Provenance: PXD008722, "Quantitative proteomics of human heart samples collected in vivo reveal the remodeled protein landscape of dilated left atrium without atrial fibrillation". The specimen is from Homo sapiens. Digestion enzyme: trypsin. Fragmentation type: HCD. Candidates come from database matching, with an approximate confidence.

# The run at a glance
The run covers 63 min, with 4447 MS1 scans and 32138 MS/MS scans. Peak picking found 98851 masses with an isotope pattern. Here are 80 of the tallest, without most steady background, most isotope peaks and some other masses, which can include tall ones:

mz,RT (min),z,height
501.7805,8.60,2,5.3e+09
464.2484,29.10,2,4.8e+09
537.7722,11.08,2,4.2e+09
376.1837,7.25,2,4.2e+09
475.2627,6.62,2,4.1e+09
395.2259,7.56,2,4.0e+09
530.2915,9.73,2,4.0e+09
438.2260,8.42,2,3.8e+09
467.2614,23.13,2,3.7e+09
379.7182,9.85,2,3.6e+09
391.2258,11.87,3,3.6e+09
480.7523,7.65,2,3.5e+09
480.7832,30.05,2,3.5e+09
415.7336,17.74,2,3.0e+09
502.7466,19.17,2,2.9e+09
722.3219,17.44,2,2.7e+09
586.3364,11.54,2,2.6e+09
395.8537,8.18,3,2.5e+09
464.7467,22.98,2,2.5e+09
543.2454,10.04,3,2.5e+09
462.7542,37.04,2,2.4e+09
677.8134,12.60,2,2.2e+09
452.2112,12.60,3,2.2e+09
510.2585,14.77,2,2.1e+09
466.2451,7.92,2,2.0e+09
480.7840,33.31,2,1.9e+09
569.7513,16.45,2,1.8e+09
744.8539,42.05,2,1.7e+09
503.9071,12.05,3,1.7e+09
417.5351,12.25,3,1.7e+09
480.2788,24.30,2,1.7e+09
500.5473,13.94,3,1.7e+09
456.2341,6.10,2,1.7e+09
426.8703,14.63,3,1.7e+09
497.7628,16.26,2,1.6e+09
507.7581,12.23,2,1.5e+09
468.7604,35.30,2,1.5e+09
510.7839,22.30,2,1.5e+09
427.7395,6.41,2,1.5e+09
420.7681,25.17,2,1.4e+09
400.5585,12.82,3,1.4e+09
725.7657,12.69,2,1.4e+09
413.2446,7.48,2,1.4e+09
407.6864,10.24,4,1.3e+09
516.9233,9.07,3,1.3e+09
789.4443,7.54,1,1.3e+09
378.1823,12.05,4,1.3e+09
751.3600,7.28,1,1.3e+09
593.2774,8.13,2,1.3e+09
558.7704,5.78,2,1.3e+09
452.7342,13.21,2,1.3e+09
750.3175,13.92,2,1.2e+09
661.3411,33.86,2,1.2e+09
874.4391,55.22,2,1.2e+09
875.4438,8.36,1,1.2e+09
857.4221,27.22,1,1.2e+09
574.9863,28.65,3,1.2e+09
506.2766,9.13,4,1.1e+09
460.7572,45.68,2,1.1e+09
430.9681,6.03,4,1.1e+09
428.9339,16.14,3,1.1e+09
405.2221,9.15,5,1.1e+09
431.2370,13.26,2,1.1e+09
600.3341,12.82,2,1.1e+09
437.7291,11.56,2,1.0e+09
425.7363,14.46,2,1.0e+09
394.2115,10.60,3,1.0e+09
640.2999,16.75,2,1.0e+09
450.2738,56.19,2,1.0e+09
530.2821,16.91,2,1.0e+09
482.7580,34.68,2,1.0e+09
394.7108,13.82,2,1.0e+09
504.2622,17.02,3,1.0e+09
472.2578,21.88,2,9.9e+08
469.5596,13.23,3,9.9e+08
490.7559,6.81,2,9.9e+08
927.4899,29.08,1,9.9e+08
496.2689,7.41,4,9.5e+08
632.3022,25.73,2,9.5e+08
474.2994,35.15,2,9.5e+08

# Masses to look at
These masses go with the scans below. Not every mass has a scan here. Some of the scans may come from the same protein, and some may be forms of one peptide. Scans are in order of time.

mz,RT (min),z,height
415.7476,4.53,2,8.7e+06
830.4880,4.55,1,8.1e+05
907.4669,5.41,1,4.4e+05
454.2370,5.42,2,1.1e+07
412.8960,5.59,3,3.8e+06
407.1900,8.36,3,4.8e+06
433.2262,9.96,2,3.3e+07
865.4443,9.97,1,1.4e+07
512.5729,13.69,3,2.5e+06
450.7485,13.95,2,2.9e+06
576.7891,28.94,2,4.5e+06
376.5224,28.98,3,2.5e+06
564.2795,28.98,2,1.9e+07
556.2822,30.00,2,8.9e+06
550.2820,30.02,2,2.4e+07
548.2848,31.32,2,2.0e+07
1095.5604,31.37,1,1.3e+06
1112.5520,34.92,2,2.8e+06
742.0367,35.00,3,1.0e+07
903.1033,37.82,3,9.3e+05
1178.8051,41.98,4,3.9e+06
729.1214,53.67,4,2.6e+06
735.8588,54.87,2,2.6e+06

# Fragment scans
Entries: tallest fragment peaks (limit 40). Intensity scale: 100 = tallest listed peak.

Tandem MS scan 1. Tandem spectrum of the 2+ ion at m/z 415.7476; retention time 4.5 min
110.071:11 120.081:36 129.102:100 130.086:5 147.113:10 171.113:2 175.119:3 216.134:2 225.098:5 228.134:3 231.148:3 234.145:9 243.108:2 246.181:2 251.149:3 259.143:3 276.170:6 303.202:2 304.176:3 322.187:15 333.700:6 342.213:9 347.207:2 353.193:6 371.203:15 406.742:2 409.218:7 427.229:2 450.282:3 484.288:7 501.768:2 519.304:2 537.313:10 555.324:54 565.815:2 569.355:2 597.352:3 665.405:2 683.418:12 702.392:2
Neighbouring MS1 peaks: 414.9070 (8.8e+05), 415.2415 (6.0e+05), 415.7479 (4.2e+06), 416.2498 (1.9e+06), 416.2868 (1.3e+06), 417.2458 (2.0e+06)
Fragment assignments: 147.113 -> y(1), 234.145 -> y(2), 371.203 -> y(3), 484.288 -> y(4), 555.324 -> y(5), 683.418 -> y(6), 342.213 -> y(6)(2+), 276.170 -> b(2), 347.207 -> b(3), 597.352 -> b(5), 129.102 -> y(1)-H2O, 130.086 -> y(1)-NH3, 216.134 -> y(2)-H2O, 353.193 -> y(3)-H2O, 537.313 -> y(5)-H2O, 665.405 -> y(6)-H2O, 333.700 -> y(6)-NH3(2+), 259.143 -> b(2)-NH3, 569.355 -> a(5), 406.742 -> prec-H2O(2+), 225.098 -> internal HS, 251.149 -> internal LH, 322.187 -> internal ALH, 409.218 -> internal ALHS, 450.282 -> internal KALH, 110.071 -> immonium H, 120.081 -> immonium F
Candidates:
#1 FKALHSK, secure, 99%
Source protein: Small ribosomal subunit protein mS27 (MRPS27, Q92552)

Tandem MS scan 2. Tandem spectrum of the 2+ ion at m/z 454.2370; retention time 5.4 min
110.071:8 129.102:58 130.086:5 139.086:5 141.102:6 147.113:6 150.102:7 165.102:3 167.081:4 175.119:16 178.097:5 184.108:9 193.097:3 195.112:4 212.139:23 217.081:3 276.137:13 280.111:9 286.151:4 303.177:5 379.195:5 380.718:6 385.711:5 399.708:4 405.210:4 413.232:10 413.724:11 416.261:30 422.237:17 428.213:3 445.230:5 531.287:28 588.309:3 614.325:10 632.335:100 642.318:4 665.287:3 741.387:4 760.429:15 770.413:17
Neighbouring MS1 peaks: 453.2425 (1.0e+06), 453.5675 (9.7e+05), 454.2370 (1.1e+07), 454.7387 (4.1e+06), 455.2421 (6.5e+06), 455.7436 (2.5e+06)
Fragment assignments: 175.119 -> y(1), 303.177 -> y(2), 416.261 -> y(3), 531.287 -> y(4), 632.335 -> y(5), 760.429 -> y(6), 380.718 -> y(6)(2+), 276.137 -> b(2), 286.151 -> y(2)-NH3, 614.325 -> y(5)-H2O, 212.139 -> b(2)-CH4SO, 428.213 -> b(4)-CH4SO, 422.237 -> prec-CH4SO(2+), 445.230 -> prec-H2O(2+), 217.081 -> internal TD
Candidates:
#1 M[+15.9949]KTDIQR, secure, 99%
Source protein: ATP-dependent 6-phosphofructokinase, liver type (PFKL, P17858)

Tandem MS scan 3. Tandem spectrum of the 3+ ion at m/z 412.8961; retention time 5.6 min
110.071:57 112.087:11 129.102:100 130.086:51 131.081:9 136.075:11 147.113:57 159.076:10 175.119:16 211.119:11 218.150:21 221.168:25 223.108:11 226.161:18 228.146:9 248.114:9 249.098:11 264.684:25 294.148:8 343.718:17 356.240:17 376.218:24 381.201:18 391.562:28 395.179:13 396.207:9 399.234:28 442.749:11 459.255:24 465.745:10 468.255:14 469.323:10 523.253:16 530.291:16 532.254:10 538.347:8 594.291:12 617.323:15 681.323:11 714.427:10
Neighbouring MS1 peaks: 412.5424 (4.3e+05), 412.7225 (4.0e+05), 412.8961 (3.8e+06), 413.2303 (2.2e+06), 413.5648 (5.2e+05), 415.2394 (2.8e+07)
Fragment assignments: 147.113 -> y(1), 218.150 -> y(2), 376.218 -> y(4), 523.253 -> y(5), 594.291 -> y(6), 681.323 -> y(7), 228.146 -> b(2), 356.240 -> b(3), 469.323 -> b(4), 714.427 -> b(7), 129.102 -> y(1)-H2O, 130.086 -> y(1)-NH3, 459.255 -> y(5)-CH4SO, 530.291 -> y(6)-CH4SO, 617.323 -> y(7)-CH4SO, 211.119 -> b(2)-NH3, 226.161 -> b(4)-H2O(2+), 538.347 -> b(5)-H2O, 465.745 -> b(9)-H2O(2+), 391.562 -> prec-CH4SO(3+), 112.087 -> immonium R-NH3
Candidates:
#1 ARKLSSAM[+15.9949]SAAK, secure, 99%
Source protein: Malate dehydrogenase, cytoplasmic (MDH1, P40925)

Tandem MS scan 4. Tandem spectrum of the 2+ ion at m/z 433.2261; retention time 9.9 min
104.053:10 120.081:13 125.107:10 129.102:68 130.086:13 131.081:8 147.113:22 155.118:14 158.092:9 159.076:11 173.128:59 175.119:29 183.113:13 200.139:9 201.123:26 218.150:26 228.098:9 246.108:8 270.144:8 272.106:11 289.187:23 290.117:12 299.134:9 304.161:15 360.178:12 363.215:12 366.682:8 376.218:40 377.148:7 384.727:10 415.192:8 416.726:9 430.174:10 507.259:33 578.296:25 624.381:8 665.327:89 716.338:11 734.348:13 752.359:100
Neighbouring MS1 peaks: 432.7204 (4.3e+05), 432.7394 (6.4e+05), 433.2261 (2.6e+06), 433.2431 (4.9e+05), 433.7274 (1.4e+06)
Relative to scan 3, this peptide measures about 371.23 Da lighter. Recurring here: that scan's y(1), y(2) and y(4).
Fragment assignments: 147.113 -> y(1), 218.150 -> y(2), 289.187 -> y(3), 376.218 -> y(4), 507.259 -> y(5), 578.296 -> y(6), 665.327 -> y(7), 752.359 -> y(8), 201.123 -> b(2), 129.102 -> y(1)-H2O, 130.086 -> y(1)-NH3, 200.139 -> y(2)-H2O, 734.348 -> y(8)-H2O, 183.113 -> b(2)-H2O, 270.144 -> b(3)-H2O, 173.128 -> a(2), 131.081 -> internal SA-CO, 159.076 -> internal SA, 228.098 -> internal SSA-H2O, 246.108 -> internal SSA, 272.106 -> internal SAM-H2O, 290.117 -> internal SAM, 377.148 -> internal SSAM, 104.053 -> immonium M
Candidates:
#1 LSSAMSAAK, secure, 99%
Source protein: Malate dehydrogenase, cytoplasmic (MDH1, P40925)

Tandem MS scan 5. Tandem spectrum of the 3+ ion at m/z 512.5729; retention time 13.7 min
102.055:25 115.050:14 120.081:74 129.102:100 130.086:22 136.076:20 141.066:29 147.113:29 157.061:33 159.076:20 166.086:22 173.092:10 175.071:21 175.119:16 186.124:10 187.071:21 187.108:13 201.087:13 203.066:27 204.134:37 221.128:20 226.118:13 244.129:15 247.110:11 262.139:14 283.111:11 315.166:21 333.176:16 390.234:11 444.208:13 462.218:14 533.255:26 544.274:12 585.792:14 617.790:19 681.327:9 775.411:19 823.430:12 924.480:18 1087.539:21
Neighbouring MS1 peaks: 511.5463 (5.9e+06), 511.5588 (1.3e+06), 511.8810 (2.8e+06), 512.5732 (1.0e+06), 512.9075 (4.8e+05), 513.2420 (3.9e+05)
Fragment assignments: 147.113 -> y(1), 262.139 -> y(2), 390.234 -> y(3), 823.430 -> y(6), 924.480 -> y(7), 1087.539 -> y(8), 544.274 -> y(8)(2+), 617.790 -> y(9)(2+), 203.066 -> b(2), 129.102 -> y(1)-H2O, 130.086 -> y(1)-NH3, 244.129 -> y(2)-H2O, 187.108 -> y(3)-NH3(2+), 585.792 -> y(9)-CH4SO(2+), 175.071 -> a(2), 136.076 -> immonium Y
Candidates:
#1 SDVM[+15.9949]YTDW[+3.9949]KKDK, probable, 85%
Source protein: Alpha-1-acid glycoprotein 2 (ORM2, P19652)

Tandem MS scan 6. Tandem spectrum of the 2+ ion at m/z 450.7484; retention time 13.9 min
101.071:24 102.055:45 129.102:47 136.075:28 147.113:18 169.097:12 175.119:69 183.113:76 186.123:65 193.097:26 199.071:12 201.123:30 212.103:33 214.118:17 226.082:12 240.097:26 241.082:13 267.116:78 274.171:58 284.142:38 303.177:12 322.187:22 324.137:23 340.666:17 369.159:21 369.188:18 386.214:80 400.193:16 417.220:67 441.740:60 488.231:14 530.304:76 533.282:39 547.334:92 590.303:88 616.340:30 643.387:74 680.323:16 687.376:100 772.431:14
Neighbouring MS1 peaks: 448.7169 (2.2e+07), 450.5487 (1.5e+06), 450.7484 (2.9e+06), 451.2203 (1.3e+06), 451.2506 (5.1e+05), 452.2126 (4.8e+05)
Fragment assignments: 175.119 -> y(1), 303.177 -> y(2), 417.220 -> y(3), 530.304 -> y(4), 643.387 -> y(5), 772.431 -> y(6), 400.193 -> y(3)-NH3, 240.097 -> b(2)-H2O, 241.082 -> b(2)-NH3, 101.071 -> a(1), 441.740 -> prec-H2O(2+), 102.055 -> immonium E
Candidates:
#1 QELLNQR, secure, 99%
Source protein: Intersectin-1 (ITSN1, Q15811)

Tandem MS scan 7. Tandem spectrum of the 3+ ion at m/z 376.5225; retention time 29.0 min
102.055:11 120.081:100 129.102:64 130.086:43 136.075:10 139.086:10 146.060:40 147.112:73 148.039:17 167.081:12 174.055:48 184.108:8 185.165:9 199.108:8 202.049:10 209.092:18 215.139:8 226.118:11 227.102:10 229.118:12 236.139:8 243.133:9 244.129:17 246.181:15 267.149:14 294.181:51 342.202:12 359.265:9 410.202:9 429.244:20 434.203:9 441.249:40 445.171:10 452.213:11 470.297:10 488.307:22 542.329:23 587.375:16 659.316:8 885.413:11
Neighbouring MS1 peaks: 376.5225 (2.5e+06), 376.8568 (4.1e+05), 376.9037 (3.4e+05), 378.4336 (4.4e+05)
Fragment assignments: 147.112 -> y(1), 294.181 -> y(2), 441.249 -> y(3), 659.316 -> y(4), 885.413 -> y(6), 129.102 -> y(1)-H2O, 130.086 -> y(1)-NH3, 434.203 -> y(6)-H2O(2+), 226.118 -> b(2)-NH3, 452.213 -> b(4)-NH3, 199.108 -> internal PE-CO, 209.092 -> internal PE-H2O, 227.102 -> internal PE, 445.171 -> internal PEW[+31.9898], 102.055 -> immonium E, 120.081 -> immonium F
Candidates:
#1 NKPEW[+31.9898]FFK, probable, 90%
Source protein: Glutathione S-transferase omega-1 (GSTO1, P78417)

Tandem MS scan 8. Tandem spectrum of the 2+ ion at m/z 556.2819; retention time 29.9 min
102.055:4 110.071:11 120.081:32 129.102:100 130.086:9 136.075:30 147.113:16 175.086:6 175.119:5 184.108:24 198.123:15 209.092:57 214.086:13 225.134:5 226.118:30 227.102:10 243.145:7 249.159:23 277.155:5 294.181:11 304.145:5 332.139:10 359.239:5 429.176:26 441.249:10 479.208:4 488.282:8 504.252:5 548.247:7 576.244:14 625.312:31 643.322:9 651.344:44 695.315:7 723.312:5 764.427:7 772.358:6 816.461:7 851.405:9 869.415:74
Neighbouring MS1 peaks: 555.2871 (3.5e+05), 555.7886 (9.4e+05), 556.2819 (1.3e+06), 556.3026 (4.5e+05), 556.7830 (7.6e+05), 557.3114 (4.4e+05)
Compared with scan 7, the neutral mass is about 16.00 Da lighter. Shared peaks include that scan's y(1), y(2) and y(3). Moved by the same mass: scan 7's y(4) to 643.322, y(6) to 869.415.
Fragment assignments: 147.113 -> y(1), 294.181 -> y(2), 441.249 -> y(3), 643.322 -> y(4), 772.358 -> y(5), 869.415 -> y(6), 243.145 -> b(2), 129.102 -> y(1)-H2O, 130.086 -> y(1)-NH3, 277.155 -> y(2)-NH3, 625.312 -> y(4)-H2O, 851.405 -> y(6)-H2O, 225.134 -> b(2)-H2O, 226.118 -> b(2)-NH3, 429.176 -> internal PEW[+15.9949], 576.244 -> internal PEW[+15.9949]F, 723.312 -> internal PEW[+15.9949]FF, 102.055 -> immonium E, 120.081 -> immonium F
Candidates:
#1 NKPEW[+15.9949]FFK, probable, 90%
Source protein: Glutathione S-transferase omega-1 (GSTO1, P78417)

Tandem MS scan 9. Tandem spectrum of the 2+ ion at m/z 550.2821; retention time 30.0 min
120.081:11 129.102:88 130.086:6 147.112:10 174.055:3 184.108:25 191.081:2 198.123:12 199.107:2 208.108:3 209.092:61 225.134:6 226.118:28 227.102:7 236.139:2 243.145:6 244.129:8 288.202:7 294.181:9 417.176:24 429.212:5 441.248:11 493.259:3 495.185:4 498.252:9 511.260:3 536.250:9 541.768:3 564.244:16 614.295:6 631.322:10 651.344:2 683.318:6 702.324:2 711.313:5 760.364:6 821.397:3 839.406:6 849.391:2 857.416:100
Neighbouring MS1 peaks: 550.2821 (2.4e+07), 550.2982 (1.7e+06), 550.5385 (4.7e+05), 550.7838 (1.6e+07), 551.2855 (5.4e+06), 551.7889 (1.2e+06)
Against scan 8, this peptide measures about 12.00 Da lighter. Shared peaks include scan 8's b(2), y(1), y(2) and y(3). Moved by the same mass: scan 8's y(4) to 631.322, y(5) to 760.364, y(6) to 857.416.
Fragment assignments: 147.112 -> y(1), 294.181 -> y(2), 441.248 -> y(3), 631.322 -> y(4), 760.364 -> y(5), 857.416 -> y(6), 429.212 -> y(6)(2+), 493.259 -> y(7)(2+), 243.145 -> b(2), 129.102 -> y(1)-H2O, 130.086 -> y(1)-NH3, 614.295 -> y(4)-NH3, 839.406 -> y(6)-H2O, 225.134 -> b(2)-H2O, 226.118 -> b(2)-NH3, 541.768 -> prec-NH3(2+), 199.107 -> internal PE-CO, 209.092 -> internal PE-H2O, 227.102 -> internal PE, 417.176 -> internal PEW[+3.9949], 564.244 -> internal PEW[+3.9949]F, 711.313 -> internal PEW[+3.9949]FF, 120.081 -> immonium F
Candidates:
#1 NKPEW[+3.9949]FFK, probable, 90%
Source protein: Glutathione S-transferase omega-1 (GSTO1, P78417)

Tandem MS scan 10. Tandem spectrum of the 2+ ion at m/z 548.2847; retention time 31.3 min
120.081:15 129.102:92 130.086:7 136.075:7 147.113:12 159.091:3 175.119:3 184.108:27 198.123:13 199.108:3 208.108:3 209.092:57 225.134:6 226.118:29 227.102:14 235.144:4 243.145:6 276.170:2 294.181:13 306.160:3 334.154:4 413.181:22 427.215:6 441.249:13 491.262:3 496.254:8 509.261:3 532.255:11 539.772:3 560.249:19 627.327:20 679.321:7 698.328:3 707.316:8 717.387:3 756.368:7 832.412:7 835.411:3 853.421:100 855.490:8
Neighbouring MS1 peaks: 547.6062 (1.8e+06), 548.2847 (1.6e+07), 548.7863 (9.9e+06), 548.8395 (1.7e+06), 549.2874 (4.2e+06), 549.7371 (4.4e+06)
Against scan 9, the neutral mass is about 3.99 Da lighter. Shared peaks include scan 9's b(2), y(1), y(2) and y(3). Shifted by that mass, divided by the ion's charge: scan 9's y(4) to 627.327, y(5) to 756.368, y(6) to 853.421, y(6)(2+) to 427.215, y(7)(2+) to 491.262.
Fragment assignments: 147.113 -> y(1), 294.181 -> y(2), 441.249 -> y(3), 627.327 -> y(4), 756.368 -> y(5), 853.421 -> y(6), 427.215 -> y(6)(2+), 491.262 -> y(7)(2+), 243.145 -> b(2), 129.102 -> y(1)-H2O, 130.086 -> y(1)-NH3, 276.170 -> y(2)-H2O, 835.411 -> y(6)-H2O, 225.134 -> b(2)-H2O, 226.118 -> b(2)-NH3, 539.772 -> prec-NH3(2+), 199.108 -> internal PE-CO, 209.092 -> internal PE-H2O, 227.102 -> internal PE, 306.160 -> internal WF-CO, 334.154 -> internal WF, 413.181 -> internal PEW, 560.249 -> internal PEWF, 707.316 -> internal PEWFF, 120.081 -> immonium F, 159.091 -> immonium W
Candidates:
#1 NKPEWFFK, secure, 99%
Source protein: Glutathione S-transferase omega-1 (GSTO1, P78417)

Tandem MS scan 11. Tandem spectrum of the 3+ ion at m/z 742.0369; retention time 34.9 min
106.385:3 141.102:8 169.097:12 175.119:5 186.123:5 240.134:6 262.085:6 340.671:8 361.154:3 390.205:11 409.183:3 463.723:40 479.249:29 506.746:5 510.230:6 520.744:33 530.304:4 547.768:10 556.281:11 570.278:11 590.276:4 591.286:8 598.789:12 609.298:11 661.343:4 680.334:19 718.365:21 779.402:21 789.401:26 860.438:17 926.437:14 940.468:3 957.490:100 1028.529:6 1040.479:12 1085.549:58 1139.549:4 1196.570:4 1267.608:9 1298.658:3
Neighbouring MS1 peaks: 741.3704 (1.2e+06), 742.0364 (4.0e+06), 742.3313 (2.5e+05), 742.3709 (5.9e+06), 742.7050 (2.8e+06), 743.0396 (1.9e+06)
Fragment assignments: 175.119 -> y(1), 530.304 -> y(5), 661.343 -> y(6), 718.365 -> y(7), 789.401 -> y(8), 860.438 -> y(9), 957.490 -> y(10), 479.249 -> y(10)(2+), 1028.529 -> y(11), 1085.549 -> y(12), 1298.658 -> y(14), 926.437 -> b(8), 1040.479 -> b(9), 1139.549 -> b(10), 1196.570 -> b(11), 1267.608 -> b(12), 940.468 -> y(10)-NH3, 141.102 -> internal AP-CO, 169.097 -> internal AP, 240.134 -> internal APA
Candidates:
#1 S[+79.9663]NFSLAILNVGAPAAGMNAAVR, favoured, 65%
#2 SNFS[+79.9663]LAILNVGAPAAGMNAAVR, outside chance, 30%
These differ only in where the modification sits.
Source protein: ATP-dependent 6-phosphofructokinase, liver type (PFKL, P17858)

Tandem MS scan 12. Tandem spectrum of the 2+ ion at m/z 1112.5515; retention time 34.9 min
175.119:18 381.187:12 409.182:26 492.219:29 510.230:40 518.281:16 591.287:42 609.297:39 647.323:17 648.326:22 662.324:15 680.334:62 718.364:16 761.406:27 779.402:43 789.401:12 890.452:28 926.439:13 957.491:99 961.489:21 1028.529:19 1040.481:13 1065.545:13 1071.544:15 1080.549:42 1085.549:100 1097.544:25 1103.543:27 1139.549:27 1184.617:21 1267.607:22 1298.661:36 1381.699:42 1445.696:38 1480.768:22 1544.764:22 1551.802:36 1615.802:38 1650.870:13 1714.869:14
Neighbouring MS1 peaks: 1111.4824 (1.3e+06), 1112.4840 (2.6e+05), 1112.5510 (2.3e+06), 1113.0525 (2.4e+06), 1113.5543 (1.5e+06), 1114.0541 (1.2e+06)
Fragment assignments: 175.119 -> y(1), 718.364 -> y(7), 789.401 -> y(8), 957.491 -> y(10), 1028.529 -> y(11), 1085.549 -> y(12), 1184.617 -> y(13), 1298.661 -> y(14), 926.439 -> b(8), 1040.481 -> b(9), 1139.549 -> b(10), 1267.607 -> b(12), 1103.543 -> prec-H2O(2+)
Candidates:
#1 S[+79.9663]NFSLAILNVGAPAAGMNAAVR, favoured, 65%
#2 SNFS[+79.9663]LAILNVGAPAAGMNAAVR, outside chance, 20%
These differ only in where the modification sits.
Source protein: ATP-dependent 6-phosphofructokinase, liver type (PFKL, P17858)

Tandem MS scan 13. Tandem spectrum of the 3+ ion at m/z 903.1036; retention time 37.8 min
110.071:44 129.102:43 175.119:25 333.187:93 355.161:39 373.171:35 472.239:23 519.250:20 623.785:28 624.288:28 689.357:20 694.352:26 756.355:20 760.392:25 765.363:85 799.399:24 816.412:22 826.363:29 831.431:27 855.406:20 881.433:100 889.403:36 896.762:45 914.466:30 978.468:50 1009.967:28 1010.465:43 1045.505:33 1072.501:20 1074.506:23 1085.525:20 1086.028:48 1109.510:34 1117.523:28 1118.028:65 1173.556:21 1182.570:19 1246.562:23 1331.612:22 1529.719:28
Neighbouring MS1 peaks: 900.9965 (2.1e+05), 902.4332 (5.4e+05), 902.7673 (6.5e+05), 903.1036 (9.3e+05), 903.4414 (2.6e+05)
Fragment assignments: 175.119 -> y(1), 333.187 -> y(3), 519.250 -> y(5), 689.357 -> y(7), 760.392 -> y(8), 831.431 -> y(9), 978.468 -> y(10), 1109.510 -> y(11), 1246.562 -> y(12), 623.785 -> y(12)(2+), 1009.967 -> y(19)(2+), 1117.523 -> y(21)(2+), 373.171 -> b(4), 472.239 -> b(5), 816.412 -> b(8), 914.466 -> y(10)-CH4SO, 1045.505 -> y(11)-CH4SO, 1182.570 -> y(12)-CH4SO, 1085.525 -> y(21)-CH4SO(2+), 355.161 -> b(4)-H2O, 855.406 -> b(16)-H2O(2+), 896.762 -> prec-NH3(3+), 110.071 -> immonium H, 624.288 -> y(12)(2+) iso1, 1010.465 -> y(19)(2+) iso1, 1086.028 -> y(21)-CH4SO(2+) iso1, 1118.028 -> y(21)(2+) iso1
Candidates:
#1 AATEVSKELSESQVHMM[+15.9949]AAAVADGTR via the M+2 peak, favoured, 80%
#2 AATEVSKELSESQ[+0.9840]VHMM[+15.9949]AAAVADGTR via the M+1 peak, outside chance, 15%
Either deamidation, or the instrument picked a heavier isotope.
Source protein: A-kinase anchor protein 12 (AKAP12, Q02952)

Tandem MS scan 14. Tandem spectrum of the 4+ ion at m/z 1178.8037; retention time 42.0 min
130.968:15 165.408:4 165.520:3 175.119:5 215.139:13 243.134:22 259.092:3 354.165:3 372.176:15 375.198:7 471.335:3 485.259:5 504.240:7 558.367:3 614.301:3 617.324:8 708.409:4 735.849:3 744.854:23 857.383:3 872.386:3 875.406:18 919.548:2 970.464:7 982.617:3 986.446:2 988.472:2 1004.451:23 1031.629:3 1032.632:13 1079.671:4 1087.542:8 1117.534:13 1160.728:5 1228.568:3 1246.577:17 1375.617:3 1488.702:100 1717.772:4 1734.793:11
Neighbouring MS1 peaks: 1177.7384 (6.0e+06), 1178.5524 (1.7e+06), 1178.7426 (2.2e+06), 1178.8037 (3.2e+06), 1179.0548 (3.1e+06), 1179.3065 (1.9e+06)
Fragment assignments: no assignments
Candidates: unassigned

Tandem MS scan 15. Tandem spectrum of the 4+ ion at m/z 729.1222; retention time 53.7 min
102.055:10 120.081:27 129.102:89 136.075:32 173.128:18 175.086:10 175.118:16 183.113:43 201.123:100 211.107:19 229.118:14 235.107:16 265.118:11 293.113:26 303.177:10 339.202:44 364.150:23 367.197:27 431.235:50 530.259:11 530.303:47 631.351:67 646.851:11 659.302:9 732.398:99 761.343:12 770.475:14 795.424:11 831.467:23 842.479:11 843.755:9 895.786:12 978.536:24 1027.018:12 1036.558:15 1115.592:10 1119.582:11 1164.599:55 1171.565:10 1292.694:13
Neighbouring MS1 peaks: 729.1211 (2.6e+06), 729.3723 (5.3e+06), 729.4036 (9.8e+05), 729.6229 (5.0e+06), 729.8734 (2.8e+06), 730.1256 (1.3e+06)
Fragment assignments: 175.118 -> y(1), 303.177 -> y(2), 431.235 -> y(3), 530.303 -> y(4), 631.351 -> y(5), 732.398 -> y(6), 831.467 -> y(7), 978.536 -> y(8), 1164.599 -> y(10), 1292.694 -> y(11), 646.851 -> y(11)(2+), 1027.018 -> y(17)(2+), 843.755 -> y(21)(3+), 895.786 -> y(23)(3+), 229.118 -> b(2), 795.424 -> y(13)-H2O(2+), 211.107 -> b(2)-H2O, 367.197 -> b(4)-H2O, 530.259 -> b(5)-H2O, 659.302 -> b(6)-H2O, 102.055 -> a(1), 201.123 -> a(2), 265.118 -> internal YE-CO, 293.113 -> internal YE, 364.150 -> internal YEA, 120.081 -> immonium F, 136.075 -> immonium Y
Candidates:
#1 EVGVYEALKDDSW[+15.9949]LKGEFVTTVQQR, favoured, 65%
Source protein: Malate dehydrogenase, cytoplasmic (MDH1, P40925), if the peptide is right

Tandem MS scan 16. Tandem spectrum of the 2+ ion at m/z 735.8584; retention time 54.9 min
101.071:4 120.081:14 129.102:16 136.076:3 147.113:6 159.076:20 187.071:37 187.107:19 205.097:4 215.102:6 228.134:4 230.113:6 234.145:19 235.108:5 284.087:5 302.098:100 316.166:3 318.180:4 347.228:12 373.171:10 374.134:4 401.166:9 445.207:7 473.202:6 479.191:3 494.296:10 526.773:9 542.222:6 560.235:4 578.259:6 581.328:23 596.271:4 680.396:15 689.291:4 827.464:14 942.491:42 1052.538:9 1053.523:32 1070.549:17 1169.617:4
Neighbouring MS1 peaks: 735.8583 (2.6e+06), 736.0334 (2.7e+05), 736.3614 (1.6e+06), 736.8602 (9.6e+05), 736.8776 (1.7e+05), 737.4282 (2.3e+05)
Fragment assignments: 147.113 -> y(1), 234.145 -> y(2), 347.228 -> y(3), 494.296 -> y(4), 581.328 -> y(5), 680.396 -> y(6), 827.464 -> y(7), 942.491 -> y(8), 1070.549 -> y(9), 1169.617 -> y(10), 187.071 -> b(2), 302.098 -> b(3), 401.166 -> b(4), 129.102 -> y(1)-H2O, 1052.538 -> y(9)-H2O, 1053.523 -> y(9)-NH3, 526.773 -> y(9)-H2O(2+), 284.087 -> b(3)-H2O, 159.076 -> a(2), 373.171 -> a(4), 187.107 -> internal VS, 215.102 -> internal DV, 228.134 -> internal VQ, 235.108 -> internal SF, 101.071 -> immonium Q, 120.081 -> immonium F
Candidates:
#1 DADVQN[+0.9840]FVSFISK, secure, 99%
Source protein: Enoyl-CoA delta isomerase 1, mitochondrial (ECI1, P42126)

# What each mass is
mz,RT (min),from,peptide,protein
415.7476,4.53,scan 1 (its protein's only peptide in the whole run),FKALHSK,MRPS27 (rests on one peptide)
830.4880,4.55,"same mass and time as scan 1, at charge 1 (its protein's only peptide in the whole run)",FKALHSK,MRPS27 (rests on one peptide)
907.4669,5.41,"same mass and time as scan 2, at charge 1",M[+15.9949]KTDIQR,PFKL
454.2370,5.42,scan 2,M[+15.9949]KTDIQR,PFKL
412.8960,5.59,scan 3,ARKLSSAM[+15.9949]SAAK,MDH1
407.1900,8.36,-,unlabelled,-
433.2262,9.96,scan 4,LSSAMSAAK,MDH1
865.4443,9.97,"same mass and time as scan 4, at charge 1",LSSAMSAAK,MDH1
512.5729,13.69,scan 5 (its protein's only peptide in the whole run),SDVM[+15.9949]YTDW[+3.9949]KKDK,ORM2 (rests on one peptide)
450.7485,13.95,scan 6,QELLNQR,ITSN1
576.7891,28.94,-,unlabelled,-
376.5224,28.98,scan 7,NKPEW[+31.9898]FFK,GSTO1
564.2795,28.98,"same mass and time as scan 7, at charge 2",NKPEW[+31.9898]FFK,GSTO1
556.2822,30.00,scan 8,NKPEW[+15.9949]FFK,GSTO1
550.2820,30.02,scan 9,NKPEW[+3.9949]FFK,GSTO1
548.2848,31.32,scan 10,NKPEWFFK,GSTO1
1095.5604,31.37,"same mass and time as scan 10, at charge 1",NKPEWFFK,GSTO1
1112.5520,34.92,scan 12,S[+79.9663]NFSLAILNVGAPAAGMNAAVR (site uncertain),PFKL
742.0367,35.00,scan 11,S[+79.9663]NFSLAILNVGAPAAGMNAAVR (site uncertain),PFKL
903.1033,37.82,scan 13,AATEVSKELSESQVHMM[+15.9949]AAAVADGTR via the M+2 peak (uncertain),AKAP12
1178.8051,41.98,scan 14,unlabelled,-
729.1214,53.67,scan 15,EVGVYEALKDDSW[+15.9949]LKGEFVTTVQQR (uncertain),"MDH1, if the peptide is right"
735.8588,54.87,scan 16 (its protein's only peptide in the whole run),DADVQN[+0.9840]FVSFISK,ECI1 (rests on one peptide)

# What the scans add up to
- Scans 2, 11 and 12: 2 peptides of ATP-dependent 6-phosphofructokinase, liver type (PFKL, P17858). These scans cover residues 398-419 and 615-621 of its 780 residues.
- Scans 3 and 4: 2 peptides of Malate dehydrogenase, cytoplasmic (MDH1, P40925). These scans cover residues 237-248 of its 334 residues. Scan 15 may belong here too.